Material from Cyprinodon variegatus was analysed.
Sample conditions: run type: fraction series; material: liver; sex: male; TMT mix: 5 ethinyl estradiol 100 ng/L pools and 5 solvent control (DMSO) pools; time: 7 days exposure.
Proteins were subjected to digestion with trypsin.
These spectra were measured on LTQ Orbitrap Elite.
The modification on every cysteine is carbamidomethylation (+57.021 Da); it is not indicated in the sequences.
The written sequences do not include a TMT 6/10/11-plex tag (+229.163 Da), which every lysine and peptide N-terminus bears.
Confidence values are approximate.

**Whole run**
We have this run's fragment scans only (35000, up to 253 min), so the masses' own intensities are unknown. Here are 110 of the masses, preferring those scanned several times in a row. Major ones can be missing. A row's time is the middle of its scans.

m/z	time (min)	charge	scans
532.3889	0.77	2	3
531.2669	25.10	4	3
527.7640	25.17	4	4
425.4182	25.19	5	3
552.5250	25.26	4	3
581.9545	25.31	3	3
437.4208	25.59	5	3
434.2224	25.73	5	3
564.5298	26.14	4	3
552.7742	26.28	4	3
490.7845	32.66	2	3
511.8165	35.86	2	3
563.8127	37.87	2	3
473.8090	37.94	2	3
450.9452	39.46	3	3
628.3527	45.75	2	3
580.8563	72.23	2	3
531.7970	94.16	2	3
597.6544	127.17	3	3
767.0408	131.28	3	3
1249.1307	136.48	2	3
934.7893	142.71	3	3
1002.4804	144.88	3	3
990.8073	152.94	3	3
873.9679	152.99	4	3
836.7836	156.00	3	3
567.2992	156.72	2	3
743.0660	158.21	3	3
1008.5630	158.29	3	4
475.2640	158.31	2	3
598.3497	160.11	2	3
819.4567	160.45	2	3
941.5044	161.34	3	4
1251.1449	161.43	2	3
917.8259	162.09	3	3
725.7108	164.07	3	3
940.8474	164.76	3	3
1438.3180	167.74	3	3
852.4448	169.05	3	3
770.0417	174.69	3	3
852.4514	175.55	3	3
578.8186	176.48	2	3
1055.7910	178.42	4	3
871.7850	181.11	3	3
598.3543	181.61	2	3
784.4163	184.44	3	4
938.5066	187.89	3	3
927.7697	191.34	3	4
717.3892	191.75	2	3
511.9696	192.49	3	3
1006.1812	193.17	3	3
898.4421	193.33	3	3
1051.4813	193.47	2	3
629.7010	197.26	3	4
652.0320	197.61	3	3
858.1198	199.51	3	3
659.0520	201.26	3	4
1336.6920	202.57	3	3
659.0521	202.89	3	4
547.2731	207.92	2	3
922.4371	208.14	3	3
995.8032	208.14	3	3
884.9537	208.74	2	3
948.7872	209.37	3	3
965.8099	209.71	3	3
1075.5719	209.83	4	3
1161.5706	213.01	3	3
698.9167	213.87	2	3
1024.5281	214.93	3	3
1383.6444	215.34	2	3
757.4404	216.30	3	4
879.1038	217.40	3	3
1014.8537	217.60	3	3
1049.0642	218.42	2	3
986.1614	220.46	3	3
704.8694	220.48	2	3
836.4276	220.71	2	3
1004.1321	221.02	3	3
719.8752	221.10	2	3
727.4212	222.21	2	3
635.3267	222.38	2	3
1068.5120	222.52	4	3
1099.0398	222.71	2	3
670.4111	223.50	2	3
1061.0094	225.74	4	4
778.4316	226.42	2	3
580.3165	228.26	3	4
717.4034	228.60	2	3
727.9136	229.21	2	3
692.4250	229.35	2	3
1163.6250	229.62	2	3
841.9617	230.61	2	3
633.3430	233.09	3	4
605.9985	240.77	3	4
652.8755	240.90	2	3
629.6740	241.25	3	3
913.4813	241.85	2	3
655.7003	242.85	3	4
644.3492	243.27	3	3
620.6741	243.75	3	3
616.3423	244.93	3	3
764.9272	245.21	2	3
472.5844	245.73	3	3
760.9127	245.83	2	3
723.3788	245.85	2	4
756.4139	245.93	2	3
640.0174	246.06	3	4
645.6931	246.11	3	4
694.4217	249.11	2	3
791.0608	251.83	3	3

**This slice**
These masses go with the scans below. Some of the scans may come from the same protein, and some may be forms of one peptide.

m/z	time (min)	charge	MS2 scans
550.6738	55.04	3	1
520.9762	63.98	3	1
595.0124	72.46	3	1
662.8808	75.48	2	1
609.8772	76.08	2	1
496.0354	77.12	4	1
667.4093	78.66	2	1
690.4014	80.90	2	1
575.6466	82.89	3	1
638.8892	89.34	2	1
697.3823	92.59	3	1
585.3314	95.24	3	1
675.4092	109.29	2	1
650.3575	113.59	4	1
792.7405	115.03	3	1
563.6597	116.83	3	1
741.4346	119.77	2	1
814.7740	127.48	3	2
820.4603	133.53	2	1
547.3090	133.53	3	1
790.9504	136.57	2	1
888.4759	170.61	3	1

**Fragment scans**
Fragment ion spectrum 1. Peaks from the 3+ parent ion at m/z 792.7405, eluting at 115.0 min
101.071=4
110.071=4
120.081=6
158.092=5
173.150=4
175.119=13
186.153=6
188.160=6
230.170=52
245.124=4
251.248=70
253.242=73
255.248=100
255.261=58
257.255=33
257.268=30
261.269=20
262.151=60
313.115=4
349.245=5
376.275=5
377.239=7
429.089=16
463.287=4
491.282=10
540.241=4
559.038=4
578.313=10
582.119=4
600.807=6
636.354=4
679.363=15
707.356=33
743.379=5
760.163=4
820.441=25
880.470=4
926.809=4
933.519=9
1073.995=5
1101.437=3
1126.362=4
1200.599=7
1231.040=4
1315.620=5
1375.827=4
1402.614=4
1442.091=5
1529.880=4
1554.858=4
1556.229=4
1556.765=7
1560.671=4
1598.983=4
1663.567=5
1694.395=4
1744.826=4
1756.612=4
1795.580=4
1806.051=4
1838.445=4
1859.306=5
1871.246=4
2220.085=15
Peak assignments:
y1 +R	175.12
y2 +S	262.15
y4 +YD	540.24
y8	1200.60
y8 2+	600.81
y11 +LQD	1556.77
b1 +F	377.24
b2 +N	491.28
b3 +S	578.31
b4 +E	707.36
b5 +L	820.44
b6 +L	933.52
y1-NH3	158.09
y2-NH3	245.12
y5-NH3	880.47
a1	349.25
a2	463.29
a4	679.36
DKY internal	636.35
imm. Q	101.07
imm. F	120.08
whole tag	230.17
Peptide call: FNSELLQDSTDKYDSR
Match probability: 99%

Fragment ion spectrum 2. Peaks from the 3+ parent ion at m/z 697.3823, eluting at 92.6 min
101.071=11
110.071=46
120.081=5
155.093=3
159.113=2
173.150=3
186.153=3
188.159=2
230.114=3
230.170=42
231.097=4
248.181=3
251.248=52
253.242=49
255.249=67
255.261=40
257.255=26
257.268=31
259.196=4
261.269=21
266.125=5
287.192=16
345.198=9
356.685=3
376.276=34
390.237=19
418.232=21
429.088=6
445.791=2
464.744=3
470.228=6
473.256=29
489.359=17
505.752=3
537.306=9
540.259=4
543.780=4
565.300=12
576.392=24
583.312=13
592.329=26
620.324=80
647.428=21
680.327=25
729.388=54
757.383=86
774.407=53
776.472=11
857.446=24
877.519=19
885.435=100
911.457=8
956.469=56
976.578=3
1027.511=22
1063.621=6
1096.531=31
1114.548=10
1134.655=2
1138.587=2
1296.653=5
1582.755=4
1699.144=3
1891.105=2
Peak assignments:
y1 +K	376.28
y2 +I	489.36
y3 +S	576.39
y4 +A	647.43
y5 +E	776.47
y6 +T	877.52
y7 +V	976.58
y8 +S	1063.62
y9 +A	1134.66
b1 +D	345.20
b2 +Q	473.26
b3 +F	620.32
b4 +H	757.38
b5 +Q	885.44
b7 +AA	1027.51
b8 +S	1114.55
b6-NH3 2+	470.23
b7-NH3 2+	505.75
b8-H2O	1096.53
b10-H2O	1296.65
a3	592.33
a4	729.39
a5	857.45
AAS internal	230.11
TE internal	231.10
HQ internal	266.13
imm. Q	101.07
imm. H	110.07
imm. F	120.08
whole tag	230.17
Peptide call: DQFHQAASVTEASIK
Match probability: 99%

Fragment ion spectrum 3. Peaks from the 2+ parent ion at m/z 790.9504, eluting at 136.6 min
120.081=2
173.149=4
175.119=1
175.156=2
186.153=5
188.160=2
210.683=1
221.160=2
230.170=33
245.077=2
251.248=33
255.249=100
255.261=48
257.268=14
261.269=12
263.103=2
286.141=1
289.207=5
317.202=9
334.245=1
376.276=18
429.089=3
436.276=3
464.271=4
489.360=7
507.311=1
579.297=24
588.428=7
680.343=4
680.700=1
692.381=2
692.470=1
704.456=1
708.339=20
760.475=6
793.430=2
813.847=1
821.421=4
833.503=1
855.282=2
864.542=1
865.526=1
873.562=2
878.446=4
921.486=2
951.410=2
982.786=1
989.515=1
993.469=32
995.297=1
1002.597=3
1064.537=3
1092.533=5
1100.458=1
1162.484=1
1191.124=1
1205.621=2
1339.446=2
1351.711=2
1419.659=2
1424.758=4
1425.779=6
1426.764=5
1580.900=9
Peak assignments:
y1 +K	376.28
y2 +I	489.36
y3 +V	588.43
y5 +GD	760.48
y6 +L	873.56
y7 +E	1002.60
b1 +S	317.20
b2 +F	464.27
b3 +D	579.30
b4 +E	708.34
b5 +L	821.42
b6 +G	878.45
b7 +D	993.47
b8 +V	1092.53
b9 +I	1205.62
a1	289.21
a2	436.28
a4	680.34
a5	793.43
precursor	1580.90
LGD internal	286.14
imm. F	120.08
whole tag	230.17
Peptide call: SFDELGDVIK
Match probability: 99%

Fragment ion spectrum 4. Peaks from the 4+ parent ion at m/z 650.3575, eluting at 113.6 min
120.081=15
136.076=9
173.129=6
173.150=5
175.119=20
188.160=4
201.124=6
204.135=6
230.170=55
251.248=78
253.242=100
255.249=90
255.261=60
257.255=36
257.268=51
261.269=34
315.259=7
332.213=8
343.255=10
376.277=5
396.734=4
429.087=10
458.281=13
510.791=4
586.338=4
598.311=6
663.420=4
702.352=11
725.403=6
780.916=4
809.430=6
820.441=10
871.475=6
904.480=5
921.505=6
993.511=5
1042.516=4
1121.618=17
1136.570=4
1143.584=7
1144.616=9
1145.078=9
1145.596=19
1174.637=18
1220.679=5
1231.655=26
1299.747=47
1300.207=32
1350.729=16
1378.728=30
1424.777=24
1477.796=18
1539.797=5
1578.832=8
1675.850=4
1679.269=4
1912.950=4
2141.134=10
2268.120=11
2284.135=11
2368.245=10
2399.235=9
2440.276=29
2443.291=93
Peak assignments:
y1 +R	175.12
y3 +MK	663.42
y3 2+	332.21
y4 2+ +E	396.73
y5 +E	921.51
y6 2+ +V	510.79
y7 +T	1121.62
y8 +V	1220.68
y10 +GF	1424.78
y11 +D	1539.80
y14 +EDK	2141.13
b1 +I	343.26
b2 +D	458.28
b4 +ED	702.35
b6 +KD	1174.64
b7 +G	1231.66
b8 +F	1378.73
b9 +V	1477.80
b10 +T	1578.83
y5-NH3	904.48
y9-NH3	1350.73
b10-H2O 2+	780.92
a1	315.26
imm. F	120.08
whole tag	230.17
Peptide call: IDEDKDGFVTVEEMKR
Match probability: 99%

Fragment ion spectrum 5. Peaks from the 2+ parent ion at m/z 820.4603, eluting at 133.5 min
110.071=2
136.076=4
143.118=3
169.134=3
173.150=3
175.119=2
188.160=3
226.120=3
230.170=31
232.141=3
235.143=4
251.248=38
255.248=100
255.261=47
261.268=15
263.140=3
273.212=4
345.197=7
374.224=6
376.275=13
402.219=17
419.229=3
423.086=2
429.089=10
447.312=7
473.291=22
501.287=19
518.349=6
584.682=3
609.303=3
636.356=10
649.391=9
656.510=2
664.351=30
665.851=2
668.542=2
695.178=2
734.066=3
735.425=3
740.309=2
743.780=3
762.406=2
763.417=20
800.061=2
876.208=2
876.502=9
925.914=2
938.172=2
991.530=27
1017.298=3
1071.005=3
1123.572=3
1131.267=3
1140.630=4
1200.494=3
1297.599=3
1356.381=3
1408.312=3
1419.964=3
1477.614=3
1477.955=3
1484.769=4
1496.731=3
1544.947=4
Peak assignments:
y1 +K	376.28
y2 +A	447.31
y3 +A	518.35
y4 +M	649.39
b1 +D	345.20
b2 +G	402.22
b3 +V	501.29
b4 +Y	664.35
b5 +V	763.42
b6 +L	876.50
b7 +D	991.53
a2	374.22
a3	473.29
a4	636.36
a5	735.43
GVYV internal	419.23
imm. Y	136.08
whole tag	230.17
Peptide call: DGVYVLDMAAK
Match probability: 99%

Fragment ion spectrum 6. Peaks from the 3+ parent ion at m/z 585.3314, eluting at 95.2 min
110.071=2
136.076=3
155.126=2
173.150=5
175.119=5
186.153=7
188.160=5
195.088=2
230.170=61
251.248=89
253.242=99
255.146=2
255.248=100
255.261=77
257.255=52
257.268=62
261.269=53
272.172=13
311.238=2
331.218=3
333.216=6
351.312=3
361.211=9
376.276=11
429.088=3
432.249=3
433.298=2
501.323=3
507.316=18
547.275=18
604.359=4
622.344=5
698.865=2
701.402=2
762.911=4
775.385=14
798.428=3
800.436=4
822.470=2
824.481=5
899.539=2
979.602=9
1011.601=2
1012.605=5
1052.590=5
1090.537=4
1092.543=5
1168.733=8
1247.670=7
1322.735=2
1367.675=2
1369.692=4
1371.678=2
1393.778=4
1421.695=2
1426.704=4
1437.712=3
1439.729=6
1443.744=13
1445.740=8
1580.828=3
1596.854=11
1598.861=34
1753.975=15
Peak assignments:
y1 +K	376.28
y2 +M	507.32
y3 +D	622.34
y4 +K	979.60
y6 2+ +LD	604.36
y7 +D	1322.74
y8 +A	1393.78
b1 +M	361.21
b2 +A	432.25
b3 +D	547.28
b5 +LD	775.39
b7 +KD	1247.67
a1	333.22
precursor	1753.98
whole tag	230.17
Peptide call: MADLDKDMK
Match probability: 90%

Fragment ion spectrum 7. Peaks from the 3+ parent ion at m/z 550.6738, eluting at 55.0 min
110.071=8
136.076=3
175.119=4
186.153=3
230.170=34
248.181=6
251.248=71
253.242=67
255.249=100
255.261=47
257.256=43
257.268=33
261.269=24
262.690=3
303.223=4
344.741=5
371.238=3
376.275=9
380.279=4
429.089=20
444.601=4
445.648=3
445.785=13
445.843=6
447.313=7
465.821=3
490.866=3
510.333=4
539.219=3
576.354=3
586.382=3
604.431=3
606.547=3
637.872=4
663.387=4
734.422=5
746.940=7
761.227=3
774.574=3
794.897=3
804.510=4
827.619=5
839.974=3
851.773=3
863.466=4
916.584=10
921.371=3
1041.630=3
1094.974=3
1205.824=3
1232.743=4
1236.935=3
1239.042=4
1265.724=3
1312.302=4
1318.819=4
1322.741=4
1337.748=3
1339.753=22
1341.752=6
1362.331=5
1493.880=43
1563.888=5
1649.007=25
Peak assignments:
y1 +K	376.28
y2 +A	447.31
y3 +E	576.35
y4 +S	663.39
y5 +A	734.42
y6 +E	863.47
b2 2+ +TK	344.74
b4 +VE	916.58
b8 2+	637.87
a1	303.22
whole tag	230.17
Peptide call: TKVEASEAK
Match probability: 90%

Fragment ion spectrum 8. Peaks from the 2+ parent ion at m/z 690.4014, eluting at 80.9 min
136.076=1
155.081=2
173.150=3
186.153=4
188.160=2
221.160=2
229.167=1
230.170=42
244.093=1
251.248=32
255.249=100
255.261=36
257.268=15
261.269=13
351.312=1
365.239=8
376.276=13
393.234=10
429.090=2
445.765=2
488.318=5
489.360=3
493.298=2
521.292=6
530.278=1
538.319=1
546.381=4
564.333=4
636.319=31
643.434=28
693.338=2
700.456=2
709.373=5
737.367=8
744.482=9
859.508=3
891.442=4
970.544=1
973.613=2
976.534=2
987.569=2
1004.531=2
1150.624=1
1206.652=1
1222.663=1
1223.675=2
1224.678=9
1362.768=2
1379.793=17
Peak assignments:
y1 +K	376.28
y2 +I	489.36
y3 +G	546.38
y4 +P	643.43
y5 +T	744.48
y6 +D	859.51
y7 +Q	987.57
b1 +Y	393.23
b2 +Q	521.29
b3 +D	636.32
b4 +T	737.37
b6 +PG	891.44
b7 +I	1004.53
y7-NH3	970.54
a1	365.24
a2	493.30
a4	709.37
a7	976.53
precursor	1379.79
imm. Y	136.08
whole tag	230.17
Peptide call: YQDTPGIK
Match probability: 99%

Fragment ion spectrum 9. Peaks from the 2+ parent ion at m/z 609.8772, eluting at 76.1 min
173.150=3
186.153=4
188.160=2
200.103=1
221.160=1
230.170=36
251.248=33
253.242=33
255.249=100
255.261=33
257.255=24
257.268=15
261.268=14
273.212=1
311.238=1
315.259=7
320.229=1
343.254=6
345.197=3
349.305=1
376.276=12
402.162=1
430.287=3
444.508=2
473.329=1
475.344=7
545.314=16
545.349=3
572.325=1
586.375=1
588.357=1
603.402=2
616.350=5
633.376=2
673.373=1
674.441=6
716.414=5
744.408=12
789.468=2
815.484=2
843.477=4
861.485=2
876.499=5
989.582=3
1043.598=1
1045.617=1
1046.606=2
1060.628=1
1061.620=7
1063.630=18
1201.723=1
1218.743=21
Peak assignments:
y1 +K	376.28
y2 +V	475.34
y3 +Q	603.40
y4 +A	674.44
y5 +D	789.47
y6 +S	876.50
b1 +L	343.25
b2 +S	430.29
b3 +D	545.31
b4 +A	616.35
b5 +Q	744.41
b6 +V	843.48
y3-NH3	586.38
a1	315.26
a4	588.36
a5	716.41
a6	815.48
precursor	1218.74
whole tag	230.17
Peptide call: LSDAQVK
Match probability: 90%

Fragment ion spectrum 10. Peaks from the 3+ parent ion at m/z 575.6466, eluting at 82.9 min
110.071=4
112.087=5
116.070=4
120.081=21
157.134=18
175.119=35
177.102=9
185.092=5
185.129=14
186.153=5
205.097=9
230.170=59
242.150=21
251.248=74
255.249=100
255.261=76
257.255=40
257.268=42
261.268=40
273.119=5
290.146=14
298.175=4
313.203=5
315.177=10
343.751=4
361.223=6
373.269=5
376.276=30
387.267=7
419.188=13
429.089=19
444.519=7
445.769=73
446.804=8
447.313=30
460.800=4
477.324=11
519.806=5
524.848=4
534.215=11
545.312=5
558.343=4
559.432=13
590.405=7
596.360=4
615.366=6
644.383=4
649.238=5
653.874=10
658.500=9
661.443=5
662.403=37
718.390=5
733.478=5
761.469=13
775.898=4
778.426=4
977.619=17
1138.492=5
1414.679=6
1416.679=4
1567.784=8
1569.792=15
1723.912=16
Peak assignments:
y1 +R	175.12
y2 +D	290.15
y3 +E	419.19
y4 +D	534.22
y5 +D	649.24
y10	1138.49
b2 2+ +KV	343.75
b3 2+ +S	387.27
b4 2+ +F	460.80
b5 +G	977.62
b7 2+ +VD	596.36
b8 2+ +D	653.87
b9 2+ +E	718.39
y2-NH3	273.12
a1	559.43
a2	658.50
imm. R-NH3	112.09
imm. F	120.08
whole tag	230.17
Peptide call: KVSFGVDDEDR
Match probability: 99%

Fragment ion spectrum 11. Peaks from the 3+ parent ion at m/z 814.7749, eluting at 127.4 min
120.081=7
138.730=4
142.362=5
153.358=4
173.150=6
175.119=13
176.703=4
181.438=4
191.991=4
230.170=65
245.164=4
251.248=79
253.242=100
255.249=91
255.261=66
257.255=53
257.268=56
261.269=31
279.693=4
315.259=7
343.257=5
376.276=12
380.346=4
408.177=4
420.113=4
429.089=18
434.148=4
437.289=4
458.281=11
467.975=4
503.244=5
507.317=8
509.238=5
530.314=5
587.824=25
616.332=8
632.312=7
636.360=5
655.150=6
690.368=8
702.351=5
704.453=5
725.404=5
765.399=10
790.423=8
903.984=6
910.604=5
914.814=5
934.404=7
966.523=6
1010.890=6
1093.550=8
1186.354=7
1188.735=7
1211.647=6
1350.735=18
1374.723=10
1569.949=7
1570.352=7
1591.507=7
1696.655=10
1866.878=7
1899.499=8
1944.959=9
Relative to scan 4, the neutral mass is about 156.10 Da lighter. The peaks in common include scan 4's b1, b2 and b4. Shifted by that mass: scan 4's y3 to 507.32 (y2 here), y5 to 765.40 (y4 here).
Peak assignments:
y1 +K	376.28
y2 +M	507.32
y3 +E	636.36
y4 +E	765.40
y8	1211.65
b1 +I	343.26
b2 +D	458.28
b4 +ED	702.35
b5 2+ +K	530.31
b6 2+ +D	587.82
b7 2+ +G	616.33
b12 2+	903.98
a1	315.26
imm. F	120.08
whole tag	230.17
Peptide call: IDEDKDGFVTVEEMK
Match probability: 90%

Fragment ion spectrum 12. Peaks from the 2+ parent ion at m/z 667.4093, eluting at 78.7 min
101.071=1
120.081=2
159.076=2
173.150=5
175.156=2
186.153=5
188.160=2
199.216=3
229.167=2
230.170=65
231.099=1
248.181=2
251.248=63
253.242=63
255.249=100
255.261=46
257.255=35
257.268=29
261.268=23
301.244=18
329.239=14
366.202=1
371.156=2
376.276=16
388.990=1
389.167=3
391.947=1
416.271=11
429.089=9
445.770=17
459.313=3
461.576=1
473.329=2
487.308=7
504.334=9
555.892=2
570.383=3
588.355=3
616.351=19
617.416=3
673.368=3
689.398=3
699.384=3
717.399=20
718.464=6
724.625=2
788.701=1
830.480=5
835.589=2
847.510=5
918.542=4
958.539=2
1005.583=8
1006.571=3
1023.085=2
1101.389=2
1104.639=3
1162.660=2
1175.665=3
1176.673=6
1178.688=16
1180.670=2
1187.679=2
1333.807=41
Peak assignments:
y1 +K	376.28
y2 +Q	504.33
y3 +I	617.42
y4 +T	718.46
y5 +E	847.51
y6 +A	918.54
y7 +S	1005.58
b1 +V	329.24
b2 +S	416.27
b3 +A	487.31
b4 +E	616.35
b5 +T	717.40
b6 +I	830.48
b7 +Q	958.54
b5-H2O	699.38
a1	301.24
a3	459.31
a4	588.36
precursor	1333.81
SAET internal	389.17
imm. Q	101.07
whole tag	230.17
Peptide call: VSAETIQK
Match probability: 99%

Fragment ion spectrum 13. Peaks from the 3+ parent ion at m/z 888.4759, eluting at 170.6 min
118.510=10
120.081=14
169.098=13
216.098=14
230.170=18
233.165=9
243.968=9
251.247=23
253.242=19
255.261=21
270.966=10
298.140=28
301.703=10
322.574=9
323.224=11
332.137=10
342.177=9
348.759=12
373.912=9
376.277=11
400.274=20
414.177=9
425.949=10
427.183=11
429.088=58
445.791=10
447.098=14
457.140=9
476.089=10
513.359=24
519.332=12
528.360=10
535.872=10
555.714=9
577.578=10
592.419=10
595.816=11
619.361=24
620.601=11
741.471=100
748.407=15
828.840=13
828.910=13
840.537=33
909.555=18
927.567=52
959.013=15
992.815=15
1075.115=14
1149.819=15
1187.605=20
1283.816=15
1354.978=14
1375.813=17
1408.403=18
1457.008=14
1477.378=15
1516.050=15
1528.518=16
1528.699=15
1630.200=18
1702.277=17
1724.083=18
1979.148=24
Peak assignments:
y1 +K	376.28
y3 +NE	619.36
y4 +E	748.41
b2 +GL	400.27
b3 +L	513.36
b5 +LD	741.47
b6 +V	840.54
b7 +S	927.57
b7-H2O	909.56
GSA internal	216.10
PAE internal	298.14
PAEE internal	427.18
imm. F	120.08
whole tag	230.17
Peptide call: GLLLDVSPAEELSFGSAENEK
Match probability: 90%

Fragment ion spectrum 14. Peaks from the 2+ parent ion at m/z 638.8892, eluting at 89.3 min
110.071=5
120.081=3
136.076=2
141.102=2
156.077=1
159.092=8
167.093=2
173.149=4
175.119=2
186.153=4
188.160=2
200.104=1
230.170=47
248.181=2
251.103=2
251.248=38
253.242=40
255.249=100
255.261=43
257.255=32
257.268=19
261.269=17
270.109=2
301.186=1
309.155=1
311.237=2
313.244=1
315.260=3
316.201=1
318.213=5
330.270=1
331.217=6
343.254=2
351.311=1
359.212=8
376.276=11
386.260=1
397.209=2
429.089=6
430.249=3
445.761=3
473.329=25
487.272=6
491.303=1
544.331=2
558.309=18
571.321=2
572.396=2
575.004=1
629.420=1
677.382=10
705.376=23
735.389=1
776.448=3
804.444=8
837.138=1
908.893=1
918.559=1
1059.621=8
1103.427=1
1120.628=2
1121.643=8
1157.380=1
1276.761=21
Peak assignments:
y1 +K	376.28
y2 +P	473.33
y3 +V	572.40
y7	918.56
b1 +E	359.21
b2 +A	430.25
b3 +G	487.27
b4 +A	558.31
b5 +F	705.38
b6 +V	804.44
a1	331.22
a5	677.38
a6	776.45
precursor	1276.76
imm. F	120.08
whole tag	230.17
Peptide call: EAGAFVPK
Match probability: 99%

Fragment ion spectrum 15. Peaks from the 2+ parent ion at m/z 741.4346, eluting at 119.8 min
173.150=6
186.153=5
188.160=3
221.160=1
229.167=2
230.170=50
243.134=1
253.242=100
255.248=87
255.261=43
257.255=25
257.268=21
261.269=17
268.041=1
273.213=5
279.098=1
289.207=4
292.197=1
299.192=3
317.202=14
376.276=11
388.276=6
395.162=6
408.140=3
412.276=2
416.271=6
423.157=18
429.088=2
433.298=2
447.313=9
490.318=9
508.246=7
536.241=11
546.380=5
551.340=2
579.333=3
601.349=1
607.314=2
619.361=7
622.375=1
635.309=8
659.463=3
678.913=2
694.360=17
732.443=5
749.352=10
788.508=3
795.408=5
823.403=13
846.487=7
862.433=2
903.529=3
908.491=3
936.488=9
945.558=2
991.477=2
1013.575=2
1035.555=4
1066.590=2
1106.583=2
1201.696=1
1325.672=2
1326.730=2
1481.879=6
Peak assignments:
y1 +K	376.28
y2 +A	447.31
y3 +V	546.38
y4 +L	659.46
y5 +E	788.51
y6 +D	903.53
y7 +Y	1066.59
b1 +S	317.20
b2 +V	416.27
b3 +Y	579.33
b4 +D	694.36
b5 +E	823.40
b6 +L	936.49
b7 +V	1035.56
b8 +A	1106.58
a1	289.21
a2	388.28
a3	551.34
a5	795.41
a6	908.49
whole tag	230.17
Peptide call: SVYDELVAK
Match probability: 99%

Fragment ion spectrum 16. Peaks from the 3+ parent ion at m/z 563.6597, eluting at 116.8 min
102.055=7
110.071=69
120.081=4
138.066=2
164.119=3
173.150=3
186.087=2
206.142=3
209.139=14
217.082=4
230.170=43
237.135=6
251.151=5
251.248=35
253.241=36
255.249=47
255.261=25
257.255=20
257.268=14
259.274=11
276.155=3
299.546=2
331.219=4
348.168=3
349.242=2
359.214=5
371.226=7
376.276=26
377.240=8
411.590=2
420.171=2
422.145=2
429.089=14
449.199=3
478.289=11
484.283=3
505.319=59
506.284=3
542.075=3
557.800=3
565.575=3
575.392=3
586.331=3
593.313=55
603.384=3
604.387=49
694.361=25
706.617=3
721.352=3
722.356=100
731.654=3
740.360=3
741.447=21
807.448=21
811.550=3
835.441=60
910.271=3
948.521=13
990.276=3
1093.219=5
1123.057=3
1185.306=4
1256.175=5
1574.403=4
Peak assignments:
y1 +K	376.28
y2 +E	505.32
y3 +V	604.39
y4 +H	741.45
y4 2+	371.23
b1 +F	377.24
b2 +T	478.29
b3 +D	593.31
b4 +E	722.36
b5 +L	835.44
b6 +I	948.52
a1	349.24
a4	694.36
a5	807.45
HV-CO internal	209.14
TD internal	217.08
HV internal	237.14
IH internal	251.15
imm. E	102.06
imm. H	110.07
imm. F	120.08
whole tag	230.17
Peptide call: FTDELIHVEK
Match probability: 99%

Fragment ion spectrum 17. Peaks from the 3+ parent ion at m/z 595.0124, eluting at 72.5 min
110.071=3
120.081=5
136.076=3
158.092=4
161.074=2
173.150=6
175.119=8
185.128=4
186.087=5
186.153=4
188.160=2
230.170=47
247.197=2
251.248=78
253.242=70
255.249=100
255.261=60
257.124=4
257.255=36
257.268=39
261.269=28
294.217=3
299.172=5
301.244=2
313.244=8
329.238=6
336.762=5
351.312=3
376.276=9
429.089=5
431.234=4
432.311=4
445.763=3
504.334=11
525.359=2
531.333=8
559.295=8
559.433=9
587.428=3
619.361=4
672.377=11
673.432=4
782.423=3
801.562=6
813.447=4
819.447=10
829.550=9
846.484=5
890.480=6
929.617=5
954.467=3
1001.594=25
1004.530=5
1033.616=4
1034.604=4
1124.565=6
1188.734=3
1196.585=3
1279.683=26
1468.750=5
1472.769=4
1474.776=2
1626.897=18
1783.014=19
Peak assignments:
y1 +K	376.28
y2 +Q	504.33
y3 +D	619.36
y4 +Y	782.42
y6 +GD	954.47
y8 +LE	1196.59
b1 +K	587.43
b1 2+	294.22
b3 +LE	829.55
b5 +GD	1001.59
b7 +YD	1279.68
a1	559.43
a3	801.56
precursor	1783.01
imm. Y	136.08
whole tag	230.17
Peptide call: KLEGDYDQK
Match probability: 90%

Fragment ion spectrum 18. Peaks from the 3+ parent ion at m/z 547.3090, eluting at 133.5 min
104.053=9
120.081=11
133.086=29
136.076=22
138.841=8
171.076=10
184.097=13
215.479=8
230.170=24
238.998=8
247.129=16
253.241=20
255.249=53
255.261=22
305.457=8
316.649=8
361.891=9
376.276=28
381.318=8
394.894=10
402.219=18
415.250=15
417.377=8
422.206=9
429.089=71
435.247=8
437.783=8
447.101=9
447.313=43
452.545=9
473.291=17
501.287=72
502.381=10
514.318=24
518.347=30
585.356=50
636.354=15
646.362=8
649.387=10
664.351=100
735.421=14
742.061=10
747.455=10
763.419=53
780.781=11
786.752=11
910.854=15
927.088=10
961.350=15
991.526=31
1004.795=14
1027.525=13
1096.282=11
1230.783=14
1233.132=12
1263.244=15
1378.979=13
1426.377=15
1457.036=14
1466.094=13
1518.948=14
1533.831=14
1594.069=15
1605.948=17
The same neutral mass as scan 5, in a different charge state and at about the same time. The peaks in common include that scan's b3, b4, b5, b7, y1, y2, y3 and y4.
Peak assignments:
y1 +K	376.28
y2 +A	447.31
y3 +A	518.35
y4 +M	649.39
b2 +DG	402.22
b3 +V	501.29
b4 +Y	664.35
b5 +V	763.42
b7 +LD	991.53
a3	473.29
a4	636.35
a5	735.42
imm. M	104.05
imm. Y	136.08
whole tag	230.17
Peptide call: DGVYVLDMAAK
Match probability: 99%

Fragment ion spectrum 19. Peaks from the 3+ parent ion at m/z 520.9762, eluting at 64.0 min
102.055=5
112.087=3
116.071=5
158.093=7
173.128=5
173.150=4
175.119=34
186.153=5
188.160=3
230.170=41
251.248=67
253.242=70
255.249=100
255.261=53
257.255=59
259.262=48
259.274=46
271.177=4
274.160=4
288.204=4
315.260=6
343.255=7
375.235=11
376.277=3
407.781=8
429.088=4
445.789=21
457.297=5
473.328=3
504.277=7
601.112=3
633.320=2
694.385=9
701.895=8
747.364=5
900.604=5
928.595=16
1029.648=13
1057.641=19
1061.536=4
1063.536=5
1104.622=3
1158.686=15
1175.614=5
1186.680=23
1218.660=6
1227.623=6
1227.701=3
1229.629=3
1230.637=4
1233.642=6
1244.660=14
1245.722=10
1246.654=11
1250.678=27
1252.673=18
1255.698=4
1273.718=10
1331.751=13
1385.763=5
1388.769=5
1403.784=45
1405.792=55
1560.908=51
Peak assignments:
y1 +R	175.12
y2 +L	288.20
y3 +S	375.24
y4 +E	504.28
y5 +E	633.32
y6 +N	747.36
y7 +K	1104.62
y8 +N	1218.66
b1 +L	343.26
b2 +N	457.30
b3 2+ +K	407.78
b4 +N	928.60
b5 +E	1057.64
b6 +E	1186.68
b7 +S	1273.72
y1-NH3	158.09
y2-NH3	271.18
b7-H2O	1255.70
a1	315.26
a4	900.60
a5	1029.65
a6	1158.69
a7	1245.72
precursor	1560.91
imm. E	102.06
imm. R-NH3	112.09
whole tag	230.17
Peptide call: LNKNEESLR
Match probability: 99%

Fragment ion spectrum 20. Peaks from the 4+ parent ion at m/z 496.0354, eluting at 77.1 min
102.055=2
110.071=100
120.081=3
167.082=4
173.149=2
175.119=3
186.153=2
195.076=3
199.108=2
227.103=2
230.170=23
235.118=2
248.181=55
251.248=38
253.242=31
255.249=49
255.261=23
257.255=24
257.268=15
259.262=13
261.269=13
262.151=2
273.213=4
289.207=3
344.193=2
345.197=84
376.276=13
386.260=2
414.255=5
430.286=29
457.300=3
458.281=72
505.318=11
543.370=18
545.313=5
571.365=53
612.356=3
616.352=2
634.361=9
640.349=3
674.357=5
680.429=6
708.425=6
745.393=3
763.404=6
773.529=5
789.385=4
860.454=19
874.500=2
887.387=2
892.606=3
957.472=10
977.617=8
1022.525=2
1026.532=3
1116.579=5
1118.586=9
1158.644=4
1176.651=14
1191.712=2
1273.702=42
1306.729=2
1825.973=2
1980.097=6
Peak assignments:
y1 +K	376.28
y2 +E	505.32
y3 +E	634.36
y4 +E	763.40
b2 +SL	430.29
y3-H2O	616.35
y4-H2O	745.39
a1	289.21
imm. E	102.06
imm. F	120.08
whole tag	230.17
Peptide call: SLERFLRSEEEK
Match probability: 80%
Runners-up: something else, 20%

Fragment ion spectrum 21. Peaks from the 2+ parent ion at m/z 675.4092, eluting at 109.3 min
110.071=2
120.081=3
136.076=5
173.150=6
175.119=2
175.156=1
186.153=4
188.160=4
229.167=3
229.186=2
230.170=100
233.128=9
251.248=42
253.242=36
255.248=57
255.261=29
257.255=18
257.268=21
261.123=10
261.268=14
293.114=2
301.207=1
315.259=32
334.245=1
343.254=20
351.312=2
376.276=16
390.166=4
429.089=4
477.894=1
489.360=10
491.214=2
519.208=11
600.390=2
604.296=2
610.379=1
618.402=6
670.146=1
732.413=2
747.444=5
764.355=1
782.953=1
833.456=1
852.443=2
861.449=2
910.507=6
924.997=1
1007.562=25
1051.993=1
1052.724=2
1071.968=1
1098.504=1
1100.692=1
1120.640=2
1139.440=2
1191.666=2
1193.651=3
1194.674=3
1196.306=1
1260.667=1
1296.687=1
Peak assignments:
y1 +K	376.28
y2 +I	489.36
y3 +E	618.40
y4 +E	747.44
y5 +Y	910.51
y6 +P	1007.56
b1 +I	343.25
b4 +PYE	732.41
b5 +E	861.45
y3-H2O	600.39
a1	315.26
a5	833.46
PYE internal	390.17
PYEE internal	519.21
imm. Y	136.08
whole tag	230.17
Peptide call: IPYEEIK
Match probability: 95%

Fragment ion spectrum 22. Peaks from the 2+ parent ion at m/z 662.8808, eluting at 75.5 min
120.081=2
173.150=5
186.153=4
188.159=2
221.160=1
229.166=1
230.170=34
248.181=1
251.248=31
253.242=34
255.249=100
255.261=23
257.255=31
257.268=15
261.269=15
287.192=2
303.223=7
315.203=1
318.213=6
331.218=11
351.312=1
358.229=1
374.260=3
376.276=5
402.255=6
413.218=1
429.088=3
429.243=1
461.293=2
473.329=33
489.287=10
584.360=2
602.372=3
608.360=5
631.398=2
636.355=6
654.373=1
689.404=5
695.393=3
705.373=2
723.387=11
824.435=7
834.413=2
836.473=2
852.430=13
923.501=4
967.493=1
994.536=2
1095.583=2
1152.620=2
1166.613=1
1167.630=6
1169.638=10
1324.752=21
Peak assignments:
y1 +K	376.28
y2 +P	473.33
y3 +E	602.37
y4 +S	689.40
y5 +F	836.47
y6 +S	923.50
y7 +A	994.54
b1 +T	331.22
b2 +A	402.26
b3 +S	489.29
b4 +F	636.36
b5 +S	723.39
b6 +E	852.43
y3-H2O	584.36
b5-H2O	705.37
b6-H2O	834.41
a1	303.22
a2	374.26
a3	461.29
a4	608.36
a5	695.39
a6	824.44
precursor	1324.75
imm. F	120.08
whole tag	230.17
Peptide call: TASFSEPK
Match probability: 99%

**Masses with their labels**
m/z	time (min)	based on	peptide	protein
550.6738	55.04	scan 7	TKVEASEAK	Diaphanous related formin 1 (A0A3Q2CXX4)
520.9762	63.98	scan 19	LNKNEESLR	Large ribosomal subunit protein uL29 (A0A3Q2D712)
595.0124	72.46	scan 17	KLEGDYDQK	Diaphanous related formin 1 (A0A3Q2CXX4)
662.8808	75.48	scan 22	TASFSEPK	ATP-citrate synthase (A0A3Q2CBX8)
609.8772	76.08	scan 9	LSDAQVK	ATP-citrate synthase (A0A3Q2CBX8)
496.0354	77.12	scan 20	SLERFLRSEEEK (uncertain)	-
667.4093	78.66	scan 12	VSAETIQK	Diaphanous related formin 1 (A0A3Q2CXX4)
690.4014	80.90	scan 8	YQDTPGIK	ATP-citrate synthase (A0A3Q2CBX8)
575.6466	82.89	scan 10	KVSFGVDDEDR	MICOS complex subunit mic25a-like (A0A3Q2CT11)
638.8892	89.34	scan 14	EAGAFVPK	ATP-citrate synthase (A0A3Q2CBX8)
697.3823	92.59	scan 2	DQFHQAASVTEASIK	MICOS complex subunit mic25a-like (A0A3Q2CT11)
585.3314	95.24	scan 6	MADLDKDMK	Calumenin b (A0A3Q2CDK3)
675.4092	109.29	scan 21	IPYEEIK	Diaphanous related formin 1 (A0A3Q2CXX4)
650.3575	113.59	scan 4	IDEDKDGFVTVEEMKR	Calumenin b (A0A3Q2CDK3)
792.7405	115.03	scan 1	FNSELLQDSTDKYDSR	Motile sperm domain containing 2 (A0A3Q2EAX3)
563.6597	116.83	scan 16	FTDELIHVEK	Diaphanous related formin 1 (A0A3Q2CXX4)
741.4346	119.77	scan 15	SVYDELVAK	ATP-citrate synthase (A0A3Q2CBX8)
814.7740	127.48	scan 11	IDEDKDGFVTVEEMK	Calumenin b (A0A3Q2CDK3)
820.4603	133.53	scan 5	DGVYVLDMAAK	ATP-citrate synthase (A0A3Q2CBX8)
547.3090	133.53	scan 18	DGVYVLDMAAK	ATP-citrate synthase (A0A3Q2CBX8)
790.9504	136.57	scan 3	SFDELGDVIK	ATP-citrate synthase (A0A3Q2CBX8)
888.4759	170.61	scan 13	GLLLDVSPAEELSFGSAENEK	Motile sperm domain containing 2 (A0A3Q2EAX3)

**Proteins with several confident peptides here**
- Scans 1 and 13: 2 peptides of Motile sperm domain containing 2 (A0A3Q2EAX3). These scans cover residues 24-39 and 329-349 of its 523 residues.
- Scans 2 and 10: 2 peptides of MICOS complex subunit mic25a-like (A0A3Q2CT11). These scans cover residues 10-20 and 182-196 of its 248 residues.
- Scans 3, 5, 8, 9, 14, 15, 18 and 22: 7 peptides of ATP-citrate synthase (A0A3Q2CBX8). These scans cover residues 160-166, 210-220, 453-460, 705-712 and 782-808 of its 1102 residues.
- Scans 4, 6 and 11: 3 peptides of Calumenin b (A0A3Q2CDK3). These scans cover residues 80-95 and 162-170 of its 315 residues.
- Scans 7, 12, 16, 17 and 21: 5 peptides of Diaphanous related formin 1 (A0A3Q2CXX4). These scans cover residues 465-473, 497-505, 771-777, 939-948 and 952-959 of its 1183 residues.